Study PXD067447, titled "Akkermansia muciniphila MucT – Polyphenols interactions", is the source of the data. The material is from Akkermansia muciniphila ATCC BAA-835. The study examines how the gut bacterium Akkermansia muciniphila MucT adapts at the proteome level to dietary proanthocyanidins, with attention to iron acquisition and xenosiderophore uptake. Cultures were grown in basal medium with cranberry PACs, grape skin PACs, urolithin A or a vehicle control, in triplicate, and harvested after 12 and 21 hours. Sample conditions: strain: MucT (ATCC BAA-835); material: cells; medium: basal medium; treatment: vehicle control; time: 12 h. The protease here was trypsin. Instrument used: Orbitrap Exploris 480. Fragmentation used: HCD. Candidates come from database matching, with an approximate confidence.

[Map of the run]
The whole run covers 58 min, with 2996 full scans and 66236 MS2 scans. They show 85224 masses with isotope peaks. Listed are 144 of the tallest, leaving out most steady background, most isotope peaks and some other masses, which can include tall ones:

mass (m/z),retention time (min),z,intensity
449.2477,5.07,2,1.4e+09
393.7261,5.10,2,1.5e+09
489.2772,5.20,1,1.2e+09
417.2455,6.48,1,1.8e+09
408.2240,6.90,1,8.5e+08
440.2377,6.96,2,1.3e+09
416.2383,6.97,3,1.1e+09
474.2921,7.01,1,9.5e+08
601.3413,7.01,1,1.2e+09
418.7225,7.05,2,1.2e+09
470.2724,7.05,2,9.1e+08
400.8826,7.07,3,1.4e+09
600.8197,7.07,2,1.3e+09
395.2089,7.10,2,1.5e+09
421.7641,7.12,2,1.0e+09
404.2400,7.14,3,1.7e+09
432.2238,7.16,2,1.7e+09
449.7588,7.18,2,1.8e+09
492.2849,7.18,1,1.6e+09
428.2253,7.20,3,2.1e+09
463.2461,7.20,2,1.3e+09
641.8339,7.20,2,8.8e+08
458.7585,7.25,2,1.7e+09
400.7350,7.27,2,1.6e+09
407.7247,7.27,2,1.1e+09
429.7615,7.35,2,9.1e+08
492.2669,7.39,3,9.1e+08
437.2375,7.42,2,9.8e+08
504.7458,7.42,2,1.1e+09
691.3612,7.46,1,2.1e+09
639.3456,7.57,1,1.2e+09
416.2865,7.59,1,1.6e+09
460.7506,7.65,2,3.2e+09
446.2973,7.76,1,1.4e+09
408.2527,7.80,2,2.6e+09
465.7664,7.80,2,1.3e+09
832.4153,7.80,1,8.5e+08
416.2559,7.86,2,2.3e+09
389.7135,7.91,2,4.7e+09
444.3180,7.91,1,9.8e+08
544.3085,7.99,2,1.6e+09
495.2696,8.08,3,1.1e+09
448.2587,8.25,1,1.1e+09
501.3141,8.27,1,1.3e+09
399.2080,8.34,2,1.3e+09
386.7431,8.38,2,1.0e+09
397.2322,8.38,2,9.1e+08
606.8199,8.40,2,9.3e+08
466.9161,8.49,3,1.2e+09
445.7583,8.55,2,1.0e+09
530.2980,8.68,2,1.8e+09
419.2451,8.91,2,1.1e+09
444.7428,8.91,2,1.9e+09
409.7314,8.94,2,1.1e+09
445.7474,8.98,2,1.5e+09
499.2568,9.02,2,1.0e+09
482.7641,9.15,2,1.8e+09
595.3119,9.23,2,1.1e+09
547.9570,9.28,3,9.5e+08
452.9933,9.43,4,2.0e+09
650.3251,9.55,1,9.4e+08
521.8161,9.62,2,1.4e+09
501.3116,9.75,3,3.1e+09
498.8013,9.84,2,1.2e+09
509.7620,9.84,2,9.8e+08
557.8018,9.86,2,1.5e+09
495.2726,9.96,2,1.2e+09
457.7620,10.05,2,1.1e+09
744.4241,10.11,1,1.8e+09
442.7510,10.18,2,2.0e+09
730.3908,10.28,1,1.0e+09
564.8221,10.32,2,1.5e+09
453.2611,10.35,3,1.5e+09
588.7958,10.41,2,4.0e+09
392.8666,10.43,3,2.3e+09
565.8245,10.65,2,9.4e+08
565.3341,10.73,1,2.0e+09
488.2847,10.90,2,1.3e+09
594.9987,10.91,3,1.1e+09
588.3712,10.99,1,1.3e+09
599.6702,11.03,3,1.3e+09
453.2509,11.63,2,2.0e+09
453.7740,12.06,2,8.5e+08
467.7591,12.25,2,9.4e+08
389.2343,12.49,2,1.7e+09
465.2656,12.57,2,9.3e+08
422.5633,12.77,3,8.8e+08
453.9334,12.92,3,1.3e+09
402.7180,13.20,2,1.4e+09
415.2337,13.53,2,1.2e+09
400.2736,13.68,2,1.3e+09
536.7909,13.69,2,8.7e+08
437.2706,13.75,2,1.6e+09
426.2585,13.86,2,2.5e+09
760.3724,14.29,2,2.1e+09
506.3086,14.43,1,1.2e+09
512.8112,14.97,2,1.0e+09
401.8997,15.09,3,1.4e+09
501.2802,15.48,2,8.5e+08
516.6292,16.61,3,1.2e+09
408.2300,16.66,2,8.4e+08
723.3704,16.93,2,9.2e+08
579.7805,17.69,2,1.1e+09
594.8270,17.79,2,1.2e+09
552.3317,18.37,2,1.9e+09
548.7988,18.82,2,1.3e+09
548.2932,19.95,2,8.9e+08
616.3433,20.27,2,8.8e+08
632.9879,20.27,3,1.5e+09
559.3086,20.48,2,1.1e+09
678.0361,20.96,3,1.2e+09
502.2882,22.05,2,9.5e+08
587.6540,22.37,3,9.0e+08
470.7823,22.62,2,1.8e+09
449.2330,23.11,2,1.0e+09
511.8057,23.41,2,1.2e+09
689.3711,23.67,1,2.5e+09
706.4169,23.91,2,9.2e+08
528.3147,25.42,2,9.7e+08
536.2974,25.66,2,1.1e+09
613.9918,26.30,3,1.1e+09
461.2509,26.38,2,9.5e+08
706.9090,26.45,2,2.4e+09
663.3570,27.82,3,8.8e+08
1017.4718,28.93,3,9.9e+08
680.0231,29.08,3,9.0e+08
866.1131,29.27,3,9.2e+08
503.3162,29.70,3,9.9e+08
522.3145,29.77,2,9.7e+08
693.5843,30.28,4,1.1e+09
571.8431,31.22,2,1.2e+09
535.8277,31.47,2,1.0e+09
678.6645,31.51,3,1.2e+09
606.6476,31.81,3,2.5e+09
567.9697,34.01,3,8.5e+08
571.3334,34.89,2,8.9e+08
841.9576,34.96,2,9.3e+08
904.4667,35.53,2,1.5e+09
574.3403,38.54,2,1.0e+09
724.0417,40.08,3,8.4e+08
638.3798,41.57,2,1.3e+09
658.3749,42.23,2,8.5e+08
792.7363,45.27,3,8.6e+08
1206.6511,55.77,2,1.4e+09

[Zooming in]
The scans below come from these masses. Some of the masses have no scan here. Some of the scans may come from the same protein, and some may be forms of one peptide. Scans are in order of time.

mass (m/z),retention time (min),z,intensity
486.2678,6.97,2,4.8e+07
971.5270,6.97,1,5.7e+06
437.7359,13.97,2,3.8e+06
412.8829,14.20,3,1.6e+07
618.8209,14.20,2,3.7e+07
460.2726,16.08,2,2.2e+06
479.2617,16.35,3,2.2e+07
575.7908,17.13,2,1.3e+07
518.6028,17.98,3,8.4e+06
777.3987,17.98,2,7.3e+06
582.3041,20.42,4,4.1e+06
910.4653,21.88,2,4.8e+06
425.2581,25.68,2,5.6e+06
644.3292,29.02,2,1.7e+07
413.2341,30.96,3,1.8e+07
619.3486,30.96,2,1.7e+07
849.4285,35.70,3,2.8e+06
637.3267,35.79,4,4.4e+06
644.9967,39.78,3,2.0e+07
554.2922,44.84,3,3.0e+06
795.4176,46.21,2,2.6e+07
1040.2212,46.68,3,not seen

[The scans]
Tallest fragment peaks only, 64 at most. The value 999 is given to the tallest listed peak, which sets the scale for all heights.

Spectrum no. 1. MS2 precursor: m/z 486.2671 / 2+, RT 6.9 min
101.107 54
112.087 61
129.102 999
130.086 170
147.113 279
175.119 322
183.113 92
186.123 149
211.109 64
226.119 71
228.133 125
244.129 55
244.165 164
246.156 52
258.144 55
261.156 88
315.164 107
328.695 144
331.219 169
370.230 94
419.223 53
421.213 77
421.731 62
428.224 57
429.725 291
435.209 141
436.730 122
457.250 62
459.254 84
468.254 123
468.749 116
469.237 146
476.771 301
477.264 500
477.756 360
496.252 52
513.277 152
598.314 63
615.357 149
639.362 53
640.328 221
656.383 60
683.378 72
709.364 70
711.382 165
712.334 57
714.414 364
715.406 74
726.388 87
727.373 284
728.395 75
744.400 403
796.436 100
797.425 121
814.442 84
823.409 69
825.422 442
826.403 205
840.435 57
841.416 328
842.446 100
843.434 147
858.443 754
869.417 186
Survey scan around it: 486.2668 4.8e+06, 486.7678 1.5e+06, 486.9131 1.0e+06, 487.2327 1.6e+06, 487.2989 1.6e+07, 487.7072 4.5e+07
Sequence: LNERPTNK - 99%
Fragment assignments: 101.107 (Imm-K); 112.087 (Imm-R-NH3); 129.102 (y1-H2O+); 130.086 (y1-NH3+); 147.113 (y1+); 211.109 (b2-NH3+); 228.133 (b2+); 244.129 (y2-NH3+); 261.156 (y2+); 421.213 (y7-NH3++); 429.725 (y7++); 459.254 (y4+); 477.264 (precursor-H2O++); 477.756 (precursor-NH3++); 496.252 (b4-NH3+); 513.277 (b4+); 615.357 (y5+); 711.382 (b6+); 726.388 (y6-H2O+); 727.373 (y6-NH3+); 744.400 (y6+); 797.425 (a7+); 825.422 (b7+); 840.435 (y7-H2O+); 841.416 (y7-NH3+); 858.443 (y7+)

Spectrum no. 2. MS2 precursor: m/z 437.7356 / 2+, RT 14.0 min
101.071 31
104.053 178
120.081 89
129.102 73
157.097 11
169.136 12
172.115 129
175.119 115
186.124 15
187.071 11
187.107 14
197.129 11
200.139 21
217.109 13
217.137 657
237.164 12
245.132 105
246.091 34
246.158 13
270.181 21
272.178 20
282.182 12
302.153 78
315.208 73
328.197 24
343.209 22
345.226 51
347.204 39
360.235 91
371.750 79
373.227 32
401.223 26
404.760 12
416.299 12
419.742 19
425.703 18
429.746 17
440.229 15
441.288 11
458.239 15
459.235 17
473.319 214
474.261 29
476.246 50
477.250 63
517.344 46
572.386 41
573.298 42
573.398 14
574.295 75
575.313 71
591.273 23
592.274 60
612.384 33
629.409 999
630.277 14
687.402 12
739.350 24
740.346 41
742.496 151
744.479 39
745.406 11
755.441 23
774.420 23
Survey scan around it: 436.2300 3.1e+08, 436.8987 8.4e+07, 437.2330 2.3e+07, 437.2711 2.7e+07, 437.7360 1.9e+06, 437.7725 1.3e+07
Sequence: EGLTEAVR - 90%
Fragment assignments: 175.119 (y1+); 187.071 (b2+); 328.197 (y3-NH3+); 345.226 (y3+); 474.261 (y4+); 575.313 (y5+); 745.406 (y7+)
Likely co-fragmented peptide: MIGVIGKR (2+), giving 245.132 (b2+); 302.153 (b3+); 360.235 (y3+); 401.223 (b4+); 473.319 (y4+); 572.386 (y5+); 629.409 (y6+); 742.496 (y7+)

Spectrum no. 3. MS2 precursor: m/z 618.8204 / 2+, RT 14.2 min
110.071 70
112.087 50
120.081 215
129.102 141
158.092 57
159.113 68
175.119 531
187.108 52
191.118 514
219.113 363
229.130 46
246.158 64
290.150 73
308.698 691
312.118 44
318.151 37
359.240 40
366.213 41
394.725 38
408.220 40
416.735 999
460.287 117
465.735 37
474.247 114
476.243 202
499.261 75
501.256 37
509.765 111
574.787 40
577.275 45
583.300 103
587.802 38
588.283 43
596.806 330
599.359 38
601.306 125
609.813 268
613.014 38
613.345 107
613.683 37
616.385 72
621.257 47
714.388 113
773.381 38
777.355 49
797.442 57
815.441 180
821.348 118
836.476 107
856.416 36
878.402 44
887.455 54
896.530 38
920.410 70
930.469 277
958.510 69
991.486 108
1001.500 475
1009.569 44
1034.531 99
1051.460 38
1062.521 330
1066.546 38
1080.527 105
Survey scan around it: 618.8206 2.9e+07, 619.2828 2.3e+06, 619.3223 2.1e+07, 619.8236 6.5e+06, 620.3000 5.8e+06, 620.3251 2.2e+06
Sequence: AFADTDRTLAR - 99%
Fragment assignments: 112.087 (Imm-R-NH3); 120.081 (Imm-F); 158.092 (y1-NH3+); 175.119 (y1+); 191.118 (a2+); 219.113 (b2+); 229.130 (y2-NH3+); 246.158 (y2+); 290.150 (b3+); 308.698 (y5++); 359.240 (y3+); 366.213 (y6++); 408.220 (y7-NH3++); 416.735 (y7++); 460.287 (y4+); 465.735 (y8-NH3++); 474.247 (y8++); 501.256 (y9-NH3++); 509.765 (y9++); 574.787 (y10-NH3++); 583.300 (y10++); 599.359 (y5-NH3+); 609.813 (precursor-H2O++); 616.385 (y5+); 621.257 (b6+); 714.388 (y6-NH3+); 777.355 (b7+); 815.441 (y7-NH3+); 878.402 (b8+); 930.469 (y8-NH3+); 991.486 (b9+); 1001.500 (y9-NH3+); 1034.531 (a10+); 1062.521 (b10+)

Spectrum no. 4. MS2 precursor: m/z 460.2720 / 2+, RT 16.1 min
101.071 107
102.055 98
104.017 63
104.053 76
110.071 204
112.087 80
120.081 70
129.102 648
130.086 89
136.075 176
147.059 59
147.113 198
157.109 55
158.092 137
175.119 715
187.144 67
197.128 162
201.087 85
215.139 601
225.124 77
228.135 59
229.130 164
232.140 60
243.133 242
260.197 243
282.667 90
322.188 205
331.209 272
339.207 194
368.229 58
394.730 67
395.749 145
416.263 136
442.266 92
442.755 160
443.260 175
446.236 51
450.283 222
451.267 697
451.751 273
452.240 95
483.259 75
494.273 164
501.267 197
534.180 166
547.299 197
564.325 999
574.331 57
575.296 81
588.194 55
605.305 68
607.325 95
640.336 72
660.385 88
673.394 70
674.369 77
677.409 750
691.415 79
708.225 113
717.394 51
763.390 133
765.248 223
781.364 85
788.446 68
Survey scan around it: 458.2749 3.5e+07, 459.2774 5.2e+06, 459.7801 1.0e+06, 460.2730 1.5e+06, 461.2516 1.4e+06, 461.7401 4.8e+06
Sequence: ELINKFR - 99%
Fragment assignments: 102.055 (a1+); 112.087 (Imm-R-NH3); 120.081 (Imm-F); 157.109 (y1-H2O+); 158.092 (y1-NH3+); 175.119 (y1+); 215.139 (a2+); 225.124 (b2-H2O+); 228.135 (internal-IN); 243.133 (b2+); 282.667 (y4++); 322.188 (y2+); 339.207 (y5++); 395.749 (y6++); 450.283 (y3+); 451.267 (precursor-H2O++); 547.299 (y4-NH3+); 564.325 (y4+); 660.385 (y5-NH3+); 677.409 (y5+)

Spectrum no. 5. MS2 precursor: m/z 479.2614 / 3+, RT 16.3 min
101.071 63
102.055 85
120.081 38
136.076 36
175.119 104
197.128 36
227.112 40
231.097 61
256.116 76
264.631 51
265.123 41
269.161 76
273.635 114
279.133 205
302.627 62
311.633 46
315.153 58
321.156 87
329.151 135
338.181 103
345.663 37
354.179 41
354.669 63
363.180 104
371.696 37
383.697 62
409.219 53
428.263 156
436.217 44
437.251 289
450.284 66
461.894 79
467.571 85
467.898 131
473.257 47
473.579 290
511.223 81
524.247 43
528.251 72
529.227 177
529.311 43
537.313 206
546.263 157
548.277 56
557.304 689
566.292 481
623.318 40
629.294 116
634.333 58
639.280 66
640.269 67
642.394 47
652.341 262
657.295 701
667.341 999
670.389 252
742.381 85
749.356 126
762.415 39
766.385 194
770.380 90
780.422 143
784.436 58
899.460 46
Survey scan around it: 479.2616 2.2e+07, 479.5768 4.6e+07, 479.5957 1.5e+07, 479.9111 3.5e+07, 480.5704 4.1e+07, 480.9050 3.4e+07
Sequence: SRIAELNDSFRK - 99%
Fragment assignments: 102.055 (Imm-E); 120.081 (Imm-F); 227.112 (b2-NH3+); 269.161 (y4++); 383.697 (y6++); 428.263 (b4+); 450.284 (y3+); 473.257 (precursor-H2O+++); 473.579 (precursor-NH3+++); 529.311 (a5+); 537.313 (y4+); 557.304 (b5+); 634.333 (y5-H2O+); 642.394 (a6+); 652.341 (y5+); 670.389 (b6+); 749.356 (y6-NH3+); 766.385 (y6+); 784.436 (b7+); 899.460 (b8+)
Likely co-fragmented peptide: ERENQLTEVYR (3+), giving 175.119 (y1+); 338.181 (y2+); 437.251 (y3+); 566.292 (y4+); 657.295 (b5+); 667.341 (y5+); 770.380 (b6+); 780.422 (y6+)

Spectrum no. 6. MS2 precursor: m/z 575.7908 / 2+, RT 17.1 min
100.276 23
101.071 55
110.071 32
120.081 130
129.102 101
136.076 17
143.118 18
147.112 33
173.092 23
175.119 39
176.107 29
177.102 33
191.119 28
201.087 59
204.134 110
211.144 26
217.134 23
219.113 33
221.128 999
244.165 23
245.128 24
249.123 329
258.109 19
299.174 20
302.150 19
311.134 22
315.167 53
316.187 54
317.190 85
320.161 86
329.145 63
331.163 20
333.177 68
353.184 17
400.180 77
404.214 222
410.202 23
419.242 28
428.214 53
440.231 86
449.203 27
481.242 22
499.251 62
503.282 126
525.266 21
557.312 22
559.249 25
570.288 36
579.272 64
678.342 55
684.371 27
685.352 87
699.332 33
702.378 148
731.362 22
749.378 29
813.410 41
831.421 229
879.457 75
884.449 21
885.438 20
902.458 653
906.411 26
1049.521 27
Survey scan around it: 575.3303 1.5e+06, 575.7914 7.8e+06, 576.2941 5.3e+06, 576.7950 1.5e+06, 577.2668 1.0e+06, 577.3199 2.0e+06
Sequence: TFAEQAVAEGK - 99%
Fragment assignments: 101.071 (Imm-Q); 120.081 (Imm-F); 129.102 (y1-H2O+); 147.112 (y1+); 173.092 (internal-AE-CO); 191.119 (internal-FA-CO); 201.087 (internal-AE); 204.134 (y2+); 219.113 (internal-FA); 221.128 (a2+); 249.123 (b2+); 258.109 (internal-EQ); 299.174 (internal-QAV); 302.150 (b3-H2O+); 311.134 (internal-AEQ-H2O); 315.167 (y3-H2O+); 320.161 (b3+); 329.145 (internal-AEQ); 333.177 (y3+); 400.180 (internal-AEQA); 404.214 (y4+); 428.214 (internal-EQAV); 449.203 (b4+); 503.282 (y5+); 525.266 (y10++); 559.249 (b5-H2O+); 684.371 (y7-H2O+); 685.352 (y7-NH3+); 702.378 (y7+); 813.410 (y8-H2O+); 831.421 (y8+); 884.449 (y9-H2O+); 885.438 (y9-NH3+); 902.458 (y9+); 1049.521 (y10+)

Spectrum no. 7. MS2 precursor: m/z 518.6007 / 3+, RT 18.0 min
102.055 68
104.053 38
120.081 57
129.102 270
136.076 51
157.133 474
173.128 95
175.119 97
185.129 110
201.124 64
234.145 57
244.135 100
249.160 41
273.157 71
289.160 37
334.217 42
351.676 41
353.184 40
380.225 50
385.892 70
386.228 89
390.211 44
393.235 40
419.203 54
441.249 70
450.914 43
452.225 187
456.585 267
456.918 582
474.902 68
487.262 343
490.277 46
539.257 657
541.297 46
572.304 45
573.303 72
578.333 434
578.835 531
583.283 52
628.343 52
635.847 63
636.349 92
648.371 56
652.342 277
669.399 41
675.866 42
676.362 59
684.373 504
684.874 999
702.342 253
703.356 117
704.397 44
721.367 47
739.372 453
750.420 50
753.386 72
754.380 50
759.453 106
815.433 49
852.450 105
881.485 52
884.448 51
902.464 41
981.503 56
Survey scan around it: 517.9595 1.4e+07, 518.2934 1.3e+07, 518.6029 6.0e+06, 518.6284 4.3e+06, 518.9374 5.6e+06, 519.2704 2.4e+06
Sequence: TGKNTAELSLSYNR - 99%
Fragment assignments: 102.055 (Imm-E); 136.076 (Imm-Y); 175.119 (y1+); 289.160 (y2+); 351.676 (b7++); 452.225 (y3+); 539.257 (y4+); 573.303 (b6+); 652.342 (y5+); 702.342 (b7+); 721.367 (y6-H2O+); 739.372 (y6+); 815.433 (b8+); 852.450 (y7+); 884.448 (b9-H2O+); 902.464 (b9+); 981.503 (y8+)

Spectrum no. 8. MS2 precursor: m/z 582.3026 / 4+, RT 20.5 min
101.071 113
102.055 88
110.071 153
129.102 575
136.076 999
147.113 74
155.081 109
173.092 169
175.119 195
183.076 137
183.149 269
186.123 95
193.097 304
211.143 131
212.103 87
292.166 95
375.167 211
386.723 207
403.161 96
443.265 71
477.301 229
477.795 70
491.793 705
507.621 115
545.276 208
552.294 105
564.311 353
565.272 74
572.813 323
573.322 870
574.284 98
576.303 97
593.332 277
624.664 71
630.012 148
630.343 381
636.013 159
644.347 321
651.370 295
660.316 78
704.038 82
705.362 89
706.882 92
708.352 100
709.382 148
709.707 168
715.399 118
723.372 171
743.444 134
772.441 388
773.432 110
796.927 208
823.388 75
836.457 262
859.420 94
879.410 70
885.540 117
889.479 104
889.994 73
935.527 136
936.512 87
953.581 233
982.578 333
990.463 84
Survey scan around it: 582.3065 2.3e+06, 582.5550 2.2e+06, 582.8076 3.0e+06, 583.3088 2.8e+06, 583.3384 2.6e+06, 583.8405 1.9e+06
Sequence: EAGYQGKYQGVYPIKVNQQR - 99%
Fragment assignments: 101.071 (Imm-Q); 102.055 (a1+); 136.076 (Imm-Y); 173.092 (a2+); 175.119 (y1+); 183.076 (b2-H2O+); 183.149 (internal-PI-CO); 186.123 (internal-GK); 211.143 (internal-PI); 292.166 (internal-KY); 386.723 (y6++); 403.161 (b4-H2O+); 443.265 (y7++); 491.793 (y8++); 545.276 (y4+); 573.322 (y9++); 593.332 (y15+++); 636.013 (y16+++); 644.347 (y5+); 651.370 (y11++); 706.882 (y12-NH3++); 709.382 (y18+++); 715.399 (y12++); 772.441 (y6+); 796.927 (y13++); 879.410 (b8-H2O+); 889.479 (y15++); 982.578 (y8+)

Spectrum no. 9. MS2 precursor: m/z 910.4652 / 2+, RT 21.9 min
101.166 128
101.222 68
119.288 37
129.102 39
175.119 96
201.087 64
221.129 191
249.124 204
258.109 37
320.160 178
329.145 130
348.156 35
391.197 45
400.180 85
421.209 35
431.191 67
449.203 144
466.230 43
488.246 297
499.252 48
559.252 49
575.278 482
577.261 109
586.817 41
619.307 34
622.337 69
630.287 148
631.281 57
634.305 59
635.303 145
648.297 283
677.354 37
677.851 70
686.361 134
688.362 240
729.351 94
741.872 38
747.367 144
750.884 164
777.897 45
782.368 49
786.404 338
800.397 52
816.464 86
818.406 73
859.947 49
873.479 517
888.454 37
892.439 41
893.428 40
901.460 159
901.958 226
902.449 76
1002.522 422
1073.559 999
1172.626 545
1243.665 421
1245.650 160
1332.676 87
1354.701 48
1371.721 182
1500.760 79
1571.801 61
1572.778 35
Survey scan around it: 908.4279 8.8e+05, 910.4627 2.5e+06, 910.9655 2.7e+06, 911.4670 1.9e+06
Relative to scan 6, this peptide measures about 669.35 Da heavier. Recurring here: scan 6's b2+, b3+ and b4+. Moved by the same mass: scan 6's y1+ to 816.464 (y7+ here), y2+ to 873.479 (y8+ here), y3+ to 1002.522 (y9+ here), y4+ to 1073.559 (y10+ here), y5+ to 1172.626 (y11+ here).
Sequence: TFAEQAVAEGKISPSER - 99%
Fragment assignments: 175.119 (y1+); 201.087 (internal-AE); 221.129 (a2+); 249.124 (b2+); 258.109 (internal-EQ); 320.160 (b3+); 329.145 (internal-AEQ); 348.156 (internal-FAE); 391.197 (y3+); 400.180 (internal-AEQA); 421.209 (a4+); 431.191 (b4-H2O+); 449.203 (b4+); 488.246 (y4+); 559.252 (b5-H2O+); 575.278 (y5+); 577.261 (b5+); 586.817 (y11++); 622.337 (y12++); 630.287 (b6-H2O+); 648.297 (b6+); 677.354 (y13-H2O++); 677.851 (y13-NH3++); 686.361 (y13++); 688.362 (y6+); 729.351 (b7-H2O+); 747.367 (b7+); 750.884 (y14++); 777.897 (y15-NH3++); 786.404 (y15++); 800.397 (b8-H2O+); 816.464 (y7+); 818.406 (b8+); 873.479 (y8+); 901.460 (precursor-H2O++); 901.958 (precursor-H2O++ iso1); 1002.522 (y9+); 1073.559 (y10+); 1172.626 (y11+); 1243.665 (y12+); 1245.650 (b12+); 1332.676 (b13+); 1354.701 (y13-NH3+); 1371.721 (y13+); 1500.760 (y14+); 1571.801 (y15+)

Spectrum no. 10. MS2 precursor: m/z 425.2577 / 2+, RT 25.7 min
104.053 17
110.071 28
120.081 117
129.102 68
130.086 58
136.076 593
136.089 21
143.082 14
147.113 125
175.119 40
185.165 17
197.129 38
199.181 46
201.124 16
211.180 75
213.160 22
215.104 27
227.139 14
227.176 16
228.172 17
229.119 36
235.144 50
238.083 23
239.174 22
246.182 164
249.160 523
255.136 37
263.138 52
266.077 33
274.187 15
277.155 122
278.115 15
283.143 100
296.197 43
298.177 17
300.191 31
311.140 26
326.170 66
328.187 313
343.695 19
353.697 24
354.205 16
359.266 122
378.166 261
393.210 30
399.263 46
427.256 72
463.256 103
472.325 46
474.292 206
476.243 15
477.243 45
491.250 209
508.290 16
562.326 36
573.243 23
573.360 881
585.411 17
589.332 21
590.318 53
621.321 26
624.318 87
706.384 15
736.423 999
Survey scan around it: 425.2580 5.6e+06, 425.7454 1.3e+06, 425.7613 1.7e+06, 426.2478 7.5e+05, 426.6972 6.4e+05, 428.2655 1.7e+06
Sequence: IYVDLVK - 99%
Fragment assignments: 129.102 (y1-H2O+); 130.086 (y1-NH3+); 136.076 (Imm-Y); 147.113 (y1+); 185.165 (internal-LV-CO); 201.124 (internal-DL-CO); 213.160 (internal-LV); 215.104 (internal-VD); 228.172 (y2-H2O+); 229.119 (internal-DL); 235.144 (internal-YV-CO); 246.182 (y2+); 249.160 (a2+); 263.138 (internal-YV); 277.155 (b2+); 328.187 (internal-VDL); 359.266 (y3+); 378.166 (internal-YVD); 427.256 (internal-VDLV); 463.256 (a4+); 474.292 (y4+); 491.250 (b4+); 573.360 (y5+); 736.423 (y6+)

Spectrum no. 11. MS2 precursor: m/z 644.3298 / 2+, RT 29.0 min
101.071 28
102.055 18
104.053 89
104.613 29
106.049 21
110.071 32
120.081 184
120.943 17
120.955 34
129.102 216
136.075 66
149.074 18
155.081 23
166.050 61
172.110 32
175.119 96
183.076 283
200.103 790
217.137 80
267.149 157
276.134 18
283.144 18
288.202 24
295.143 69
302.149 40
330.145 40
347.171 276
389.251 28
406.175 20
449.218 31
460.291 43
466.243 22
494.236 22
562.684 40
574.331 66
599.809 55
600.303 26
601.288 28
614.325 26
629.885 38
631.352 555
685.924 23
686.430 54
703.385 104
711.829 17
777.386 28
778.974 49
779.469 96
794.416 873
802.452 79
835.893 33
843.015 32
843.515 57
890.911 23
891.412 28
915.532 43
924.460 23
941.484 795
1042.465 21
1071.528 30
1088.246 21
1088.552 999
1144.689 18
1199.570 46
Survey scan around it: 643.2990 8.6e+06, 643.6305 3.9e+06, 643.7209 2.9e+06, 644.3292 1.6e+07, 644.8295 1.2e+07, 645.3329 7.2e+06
Sequence: AQFFYGNATLR - 99%
Fragment assignments: 101.071 (Imm-Q); 120.081 (Imm-F); 136.075 (Imm-Y); 172.110 (a2+); 175.119 (y1+); 183.076 (b2-NH3+); 200.103 (b2+); 267.149 (internal-FF-CO); 276.134 (internal-QF); 288.202 (y2+); 295.143 (internal-FF); 330.145 (b3-NH3+); 347.171 (b3+); 389.251 (y3+); 406.175 (internal-YGNA); 460.291 (y4+); 466.243 (a4+); 494.236 (b4+); 574.331 (y5+); 599.809 (y10-H2O++); 614.325 (y6-NH3+); 631.352 (y6+); 777.386 (y7-NH3+); 794.416 (y7+); 924.460 (y8-NH3+); 941.484 (y8+); 1071.528 (y9-NH3+); 1088.552 (y9+)

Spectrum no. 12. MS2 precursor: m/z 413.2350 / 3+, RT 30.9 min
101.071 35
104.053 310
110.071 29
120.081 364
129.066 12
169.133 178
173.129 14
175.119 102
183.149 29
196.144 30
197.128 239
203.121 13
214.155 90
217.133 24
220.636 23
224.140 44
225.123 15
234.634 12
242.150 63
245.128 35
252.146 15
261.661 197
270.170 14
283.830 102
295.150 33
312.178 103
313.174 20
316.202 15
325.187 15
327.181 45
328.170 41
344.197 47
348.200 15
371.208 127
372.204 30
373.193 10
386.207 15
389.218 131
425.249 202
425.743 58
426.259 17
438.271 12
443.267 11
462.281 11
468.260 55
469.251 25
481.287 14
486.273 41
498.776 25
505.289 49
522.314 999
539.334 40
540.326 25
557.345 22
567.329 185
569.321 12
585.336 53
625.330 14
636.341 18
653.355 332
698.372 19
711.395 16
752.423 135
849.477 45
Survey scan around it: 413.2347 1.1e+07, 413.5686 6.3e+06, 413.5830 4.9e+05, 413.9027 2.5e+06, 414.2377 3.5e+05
Sequence: QLFPVMPLHR - 99%
Fragment assignments: 101.071 (a1+); 104.053 (Imm-M); 110.071 (Imm-H); 120.081 (Imm-F); 169.133 (internal-PV-CO); 175.119 (y1+); 197.128 (internal-PV); 214.155 (a2+); 217.133 (internal-FP-CO); 224.140 (b2-H2O+); 225.123 (b2-NH3+); 242.150 (b2+); 245.128 (internal-FP); 261.661 (y4++); 283.830 (y7+++); 295.150 (y2-NH3+); 312.178 (y2+); 327.181 (y5++); 328.170 (internal-PVM); 344.197 (internal-FPV); 348.200 (internal-PLH); 371.208 (b3-H2O+); 389.218 (b3+); 468.260 (b4-H2O+); 486.273 (b4+); 498.776 (y8++); 505.289 (y4-NH3+); 522.314 (y4+); 557.345 (a5+); 567.329 (b5-H2O+); 585.336 (b5+); 653.355 (y5+); 698.372 (b6-H2O+); 752.423 (y6+); 849.477 (y7+)

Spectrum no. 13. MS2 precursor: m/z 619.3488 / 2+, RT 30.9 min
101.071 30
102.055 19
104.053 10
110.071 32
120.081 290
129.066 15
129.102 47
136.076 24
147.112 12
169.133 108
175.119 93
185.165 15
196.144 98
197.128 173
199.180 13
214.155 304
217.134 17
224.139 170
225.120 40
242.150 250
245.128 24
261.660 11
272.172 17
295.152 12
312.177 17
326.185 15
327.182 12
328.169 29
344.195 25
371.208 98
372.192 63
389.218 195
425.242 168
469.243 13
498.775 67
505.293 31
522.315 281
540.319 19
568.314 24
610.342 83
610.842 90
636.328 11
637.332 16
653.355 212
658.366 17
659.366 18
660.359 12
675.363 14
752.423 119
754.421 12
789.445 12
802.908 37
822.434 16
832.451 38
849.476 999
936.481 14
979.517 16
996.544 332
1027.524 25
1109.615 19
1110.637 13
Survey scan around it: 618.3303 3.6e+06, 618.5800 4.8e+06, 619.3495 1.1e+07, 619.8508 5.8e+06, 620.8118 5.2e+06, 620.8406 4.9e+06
The same neutral mass as scan 12, in a different charge state and at about the same time. Shared peaks include scan 12's y1+, y2+, y4+, y5+, y5++, y6+, y7+ and y8++.
Sequence: QLFPVMPLHR - 99%
Fragment assignments: 101.071 (a1+); 104.053 (Imm-M); 110.071 (Imm-H); 120.081 (Imm-F); 169.133 (internal-PV-CO); 175.119 (y1+); 197.128 (internal-PV); 214.155 (a2+); 217.134 (internal-FP-CO); 224.139 (b2-H2O+); 225.120 (b2-NH3+); 242.150 (b2+); 245.128 (internal-FP); 295.152 (y2-NH3+); 312.177 (y2+); 327.182 (y5++); 328.169 (internal-PVM); 344.195 (internal-FPV); 371.208 (b3-H2O+); 372.192 (b3-NH3+); 389.218 (b3+); 425.242 (y7++); 469.243 (b4-NH3+); 498.775 (y8++); 505.293 (y4-NH3+); 522.315 (y4+); 568.314 (b5-NH3+); 610.342 (precursor-H2O++); 610.842 (precursor-H2O++ iso1); 636.328 (y5-NH3+); 653.355 (y5+); 675.363 (internal-PVMPLH); 752.423 (y6+); 832.451 (y7-NH3+); 849.476 (y7+); 979.517 (y8-NH3+); 996.544 (y8+)

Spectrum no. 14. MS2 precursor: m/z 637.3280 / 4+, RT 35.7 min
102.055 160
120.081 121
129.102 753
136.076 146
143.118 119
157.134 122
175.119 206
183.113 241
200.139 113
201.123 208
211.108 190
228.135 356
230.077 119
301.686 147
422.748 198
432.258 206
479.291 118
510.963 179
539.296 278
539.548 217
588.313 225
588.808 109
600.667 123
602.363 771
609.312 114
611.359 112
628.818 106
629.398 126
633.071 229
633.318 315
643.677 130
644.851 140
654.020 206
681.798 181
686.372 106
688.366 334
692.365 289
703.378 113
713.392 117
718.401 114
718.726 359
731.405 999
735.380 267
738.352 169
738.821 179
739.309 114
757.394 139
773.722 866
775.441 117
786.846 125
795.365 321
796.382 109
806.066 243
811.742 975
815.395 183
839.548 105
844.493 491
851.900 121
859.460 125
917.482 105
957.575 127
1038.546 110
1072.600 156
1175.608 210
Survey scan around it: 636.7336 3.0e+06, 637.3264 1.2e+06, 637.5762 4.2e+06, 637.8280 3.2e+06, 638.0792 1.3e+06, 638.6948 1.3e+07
Sequence: LNDEDGGKKDVSLCDLLEGLKER - 99%
Fragment assignments: 102.055 (Imm-E); 175.119 (y1+); 183.113 (internal-SL-H2O); 200.139 (a2+); 201.123 (internal-SL); 211.108 (b2-NH3+); 228.135 (b2+); 230.077 (internal-ND); 301.686 (y5++); 422.748 (y7++); 432.258 (y3+); 479.291 (y8++); 588.313 (y10++); 602.363 (y5+); 633.071 (precursor-NH3++++); 633.318 (precursor-NH3++++ iso1); 644.851 (y11++); 654.020 (y18+++); 688.366 (y12++); 692.365 (y19+++); 713.392 (y6-H2O+); 731.405 (y6+); 735.380 (y20+++); 773.722 (y21+++); 786.846 (b15-NH3++); 795.365 (b15++); 811.742 (y22+++); 844.493 (y7+); 851.900 (b16++); 859.460 (y15++); 957.575 (y8+); 1072.600 (y9+); 1175.608 (y10+)

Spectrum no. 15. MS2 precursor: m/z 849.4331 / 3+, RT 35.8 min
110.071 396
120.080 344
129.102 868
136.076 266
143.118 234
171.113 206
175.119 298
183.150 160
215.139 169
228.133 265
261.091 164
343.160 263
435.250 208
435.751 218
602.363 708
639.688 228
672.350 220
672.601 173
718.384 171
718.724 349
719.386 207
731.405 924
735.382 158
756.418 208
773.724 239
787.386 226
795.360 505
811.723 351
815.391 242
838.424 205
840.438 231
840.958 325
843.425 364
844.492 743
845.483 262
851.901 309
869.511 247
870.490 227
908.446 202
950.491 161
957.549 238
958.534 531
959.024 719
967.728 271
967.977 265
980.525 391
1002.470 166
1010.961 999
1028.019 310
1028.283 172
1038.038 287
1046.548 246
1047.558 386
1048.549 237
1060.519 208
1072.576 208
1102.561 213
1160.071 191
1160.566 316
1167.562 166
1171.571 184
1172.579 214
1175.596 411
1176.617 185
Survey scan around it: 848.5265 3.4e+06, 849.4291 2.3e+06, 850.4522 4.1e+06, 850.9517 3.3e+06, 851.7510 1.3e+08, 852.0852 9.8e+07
The same neutral mass as scan 14, in a different charge state and at about the same time. Recurring here: that scan's b16++, y1+, y5+, y6+, y7+, y10+, y20+++ and y21+++.
Sequence: LNDEDGGKKDVSLCDLLEGLKER - 99%
Fragment assignments: 175.119 (y1+); 228.133 (b2+); 343.160 (b3+); 602.363 (y5+); 731.405 (y6+); 735.382 (y20+++); 773.724 (y21+++); 795.360 (b15++); 843.425 (precursor-H2O+++); 844.492 (y7+); 851.901 (b16++); 908.446 (b17++); 980.525 (y18++); 1038.038 (y19++); 1102.561 (y20++); 1160.071 (y21++); 1160.566 (y21++ iso1); 1171.571 (b11+); 1172.579 (b11+ iso1); 1175.596 (y10+)

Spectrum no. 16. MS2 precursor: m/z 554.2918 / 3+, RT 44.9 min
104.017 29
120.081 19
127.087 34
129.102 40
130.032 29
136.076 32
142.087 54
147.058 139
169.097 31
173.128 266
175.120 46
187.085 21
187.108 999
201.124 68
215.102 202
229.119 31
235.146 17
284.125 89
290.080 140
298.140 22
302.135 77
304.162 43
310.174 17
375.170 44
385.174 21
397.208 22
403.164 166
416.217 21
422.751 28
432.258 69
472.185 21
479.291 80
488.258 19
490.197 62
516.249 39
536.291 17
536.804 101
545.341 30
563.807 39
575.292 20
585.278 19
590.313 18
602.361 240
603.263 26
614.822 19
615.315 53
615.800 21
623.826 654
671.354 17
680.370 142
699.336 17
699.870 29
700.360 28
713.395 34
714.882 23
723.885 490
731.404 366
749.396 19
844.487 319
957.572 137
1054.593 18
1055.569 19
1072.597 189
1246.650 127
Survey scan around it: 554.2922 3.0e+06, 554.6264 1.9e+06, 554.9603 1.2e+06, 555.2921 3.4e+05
Relative to scan 15, the neutral mass is about 885.42 Da lighter. Shared peaks include that scan's y1+, y5+, y6+ and y7+.
Sequence: DVSLC(+71.04)DLLEGLKER - 90%
Fragment assignments: 173.128 (internal-SL-CO); 175.120 (y1+); 187.108 (a2+); 201.124 (internal-SL); 215.102 (b2+); 229.119 (internal-DL); 284.125 (b3-H2O+); 290.080 (internal-C(+71.04)D); 302.135 (b3+); 304.162 (y2+); 375.170 (internal-SLC(+71.04)); 397.208 (b4-H2O+); 403.164 (internal-LC(+71.04)D); 422.751 (y7++); 432.258 (y3+); 479.291 (y8++); 490.197 (internal-SLC(+71.04)D); 516.249 (internal-LC(+71.04)DL); 536.804 (y9++); 545.341 (y4+); 602.361 (y5+); 614.822 (y10-H2O++); 615.315 (y10-NH3++); 623.826 (y10++); 680.370 (y11++); 713.395 (y6-H2O+); 714.882 (y12-H2O++); 723.885 (y12++); 731.404 (y6+); 844.487 (y7+); 957.572 (y8+); 1054.593 (y9-H2O+); 1055.569 (y9-NH3+); 1072.597 (y9+); 1246.650 (y10+)

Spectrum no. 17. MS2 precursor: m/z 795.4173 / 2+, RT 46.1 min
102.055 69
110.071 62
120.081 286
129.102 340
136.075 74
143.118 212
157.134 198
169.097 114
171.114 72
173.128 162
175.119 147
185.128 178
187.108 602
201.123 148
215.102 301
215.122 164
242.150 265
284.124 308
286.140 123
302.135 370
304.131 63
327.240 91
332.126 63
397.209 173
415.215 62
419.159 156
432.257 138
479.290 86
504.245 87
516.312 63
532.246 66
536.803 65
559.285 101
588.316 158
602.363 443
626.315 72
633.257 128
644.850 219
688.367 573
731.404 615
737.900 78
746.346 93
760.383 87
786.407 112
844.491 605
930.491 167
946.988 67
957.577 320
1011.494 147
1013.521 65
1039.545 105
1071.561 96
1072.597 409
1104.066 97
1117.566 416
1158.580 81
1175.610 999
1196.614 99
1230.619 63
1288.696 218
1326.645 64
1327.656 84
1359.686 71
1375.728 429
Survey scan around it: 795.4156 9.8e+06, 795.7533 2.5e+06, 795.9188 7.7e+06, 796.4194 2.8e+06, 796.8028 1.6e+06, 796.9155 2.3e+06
Against scan 16, the neutral mass is about 71.03 Da lighter. Recurring here: scan 16's y3+, y5+, y6+, y7+, y8+, y8++, y9+ and y9++. Moved by the same mass, divided by the ion's charge: scan 16's y10+ to 1175.610, y10++ to 588.316, y11++ to 644.850, y12++ to 688.367.
Sequence: DVSLCDLLEGLKER - 99%
Fragment assignments: 102.055 (Imm-E); 143.118 (internal-GL-CO); 171.114 (internal-GL); 173.128 (internal-SL-CO); 175.119 (y1+); 187.108 (a2+); 201.123 (internal-SL); 215.102 (b2+); 284.124 (b3-H2O+); 302.135 (b3+); 304.131 (internal-SLC); 332.126 (internal-LCD); 397.209 (b4-H2O+); 415.215 (b4+); 419.159 (internal-SLCD); 432.257 (y3+); 479.290 (y8++); 536.803 (y9++); 588.316 (y10++); 602.363 (y5+); 633.257 (b6+); 644.850 (y11++); 688.367 (y12++); 731.404 (y6+); 737.900 (y13++); 746.346 (b7+); 786.407 (precursor-H2O++); 844.491 (y7+); 957.577 (y8+); 1072.597 (y9+); 1158.580 (b11+); 1175.610 (y10+); 1288.696 (y11+); 1375.728 (y12+)

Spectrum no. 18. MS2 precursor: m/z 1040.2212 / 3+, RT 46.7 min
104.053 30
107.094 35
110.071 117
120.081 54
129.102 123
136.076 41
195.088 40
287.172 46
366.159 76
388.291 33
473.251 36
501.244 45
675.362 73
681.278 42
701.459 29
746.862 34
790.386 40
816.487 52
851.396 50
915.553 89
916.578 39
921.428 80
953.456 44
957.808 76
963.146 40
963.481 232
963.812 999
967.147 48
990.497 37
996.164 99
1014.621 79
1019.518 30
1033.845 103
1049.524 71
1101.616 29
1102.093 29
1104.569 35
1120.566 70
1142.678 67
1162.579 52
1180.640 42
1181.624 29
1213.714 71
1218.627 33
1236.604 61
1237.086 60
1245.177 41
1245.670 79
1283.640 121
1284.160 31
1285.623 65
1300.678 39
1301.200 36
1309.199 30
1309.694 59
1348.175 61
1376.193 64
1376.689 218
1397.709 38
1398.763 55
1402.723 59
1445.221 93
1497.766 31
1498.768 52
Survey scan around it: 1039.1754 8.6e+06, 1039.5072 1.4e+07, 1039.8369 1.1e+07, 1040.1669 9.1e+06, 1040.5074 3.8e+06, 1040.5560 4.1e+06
Sequence: GSGLWQESAGDKSVFGLNAAQVVDVVDKLK via the M+1 peak - 50%; GSGLWQ(+0.98)ESAGDKSVFGLNAAQVVDVVDKLK - 35%; anything else - 15%
Fragment assignments under the best match: 120.081 (Imm-F); 129.102 (y1-H2O+); 388.291 (y3+); 473.251 (a5+); 501.244 (b5+); 701.459 (y6+); 816.487 (y7+); 915.553 (y8+); 1014.621 (y9+); 1101.616 (y21++); 1142.678 (y10+); 1180.640 (y23++); 1213.714 (y11+); 1245.177 (y24++); 1245.670 (y24++ iso1); 1300.678 (y25-NH3++); 1309.199 (y25++); 1309.694 (y25++ iso1)

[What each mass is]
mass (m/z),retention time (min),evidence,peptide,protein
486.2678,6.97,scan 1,LNERPTNK,speA
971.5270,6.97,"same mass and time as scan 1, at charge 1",LNERPTNK,speA
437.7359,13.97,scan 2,EGLTEAVR,speA
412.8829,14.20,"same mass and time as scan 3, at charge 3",AFADTDRTLAR,speA
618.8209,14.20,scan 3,AFADTDRTLAR,speA
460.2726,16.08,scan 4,ELINKFR,speA
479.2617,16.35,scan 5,SRIAELNDSFRK,speA
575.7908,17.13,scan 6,TFAEQAVAEGK,speA
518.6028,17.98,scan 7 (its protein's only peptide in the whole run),TGKNTAELSLSYNR,Secreted protein (B2UMY8) (rests on one peptide)
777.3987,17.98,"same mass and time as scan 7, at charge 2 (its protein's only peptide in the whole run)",TGKNTAELSLSYNR,Secreted protein (B2UMY8) (rests on one peptide)
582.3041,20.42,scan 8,EAGYQGKYQGVYPIKVNQQR,speA
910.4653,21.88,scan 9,TFAEQAVAEGKISPSER,speA
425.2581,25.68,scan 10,IYVDLVK,speA
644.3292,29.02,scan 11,AQFFYGNATLR,speA
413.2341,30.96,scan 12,QLFPVMPLHR,speA
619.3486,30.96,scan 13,QLFPVMPLHR,speA
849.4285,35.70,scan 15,LNDEDGGKKDVSLCDLLEGLKER,speA
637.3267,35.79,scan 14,LNDEDGGKKDVSLCDLLEGLKER,speA
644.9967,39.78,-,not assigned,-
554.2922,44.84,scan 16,DVSLC(+71.04)DLLEGLKER,speA
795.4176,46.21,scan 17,DVSLCDLLEGLKER,speA
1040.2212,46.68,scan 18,GSGLWQESAGDKSVFGLNAAQVVDVVDKLK via the M+1 peak (uncertain),speA

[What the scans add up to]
- Scans 1, 2, 3, 4, 5, 6, 8, 9, 10, 11, 12, 13, 14, 15, 16, 17 and 18: 14 peptides of Biosynthetic arginine decarboxylase (speA, B2UM33). These scans cover residues 46-68, 84-95, 99-118, 217-246, 273-287, 389-399, 418-428, 487-504 and 603-626 of its 645 residues.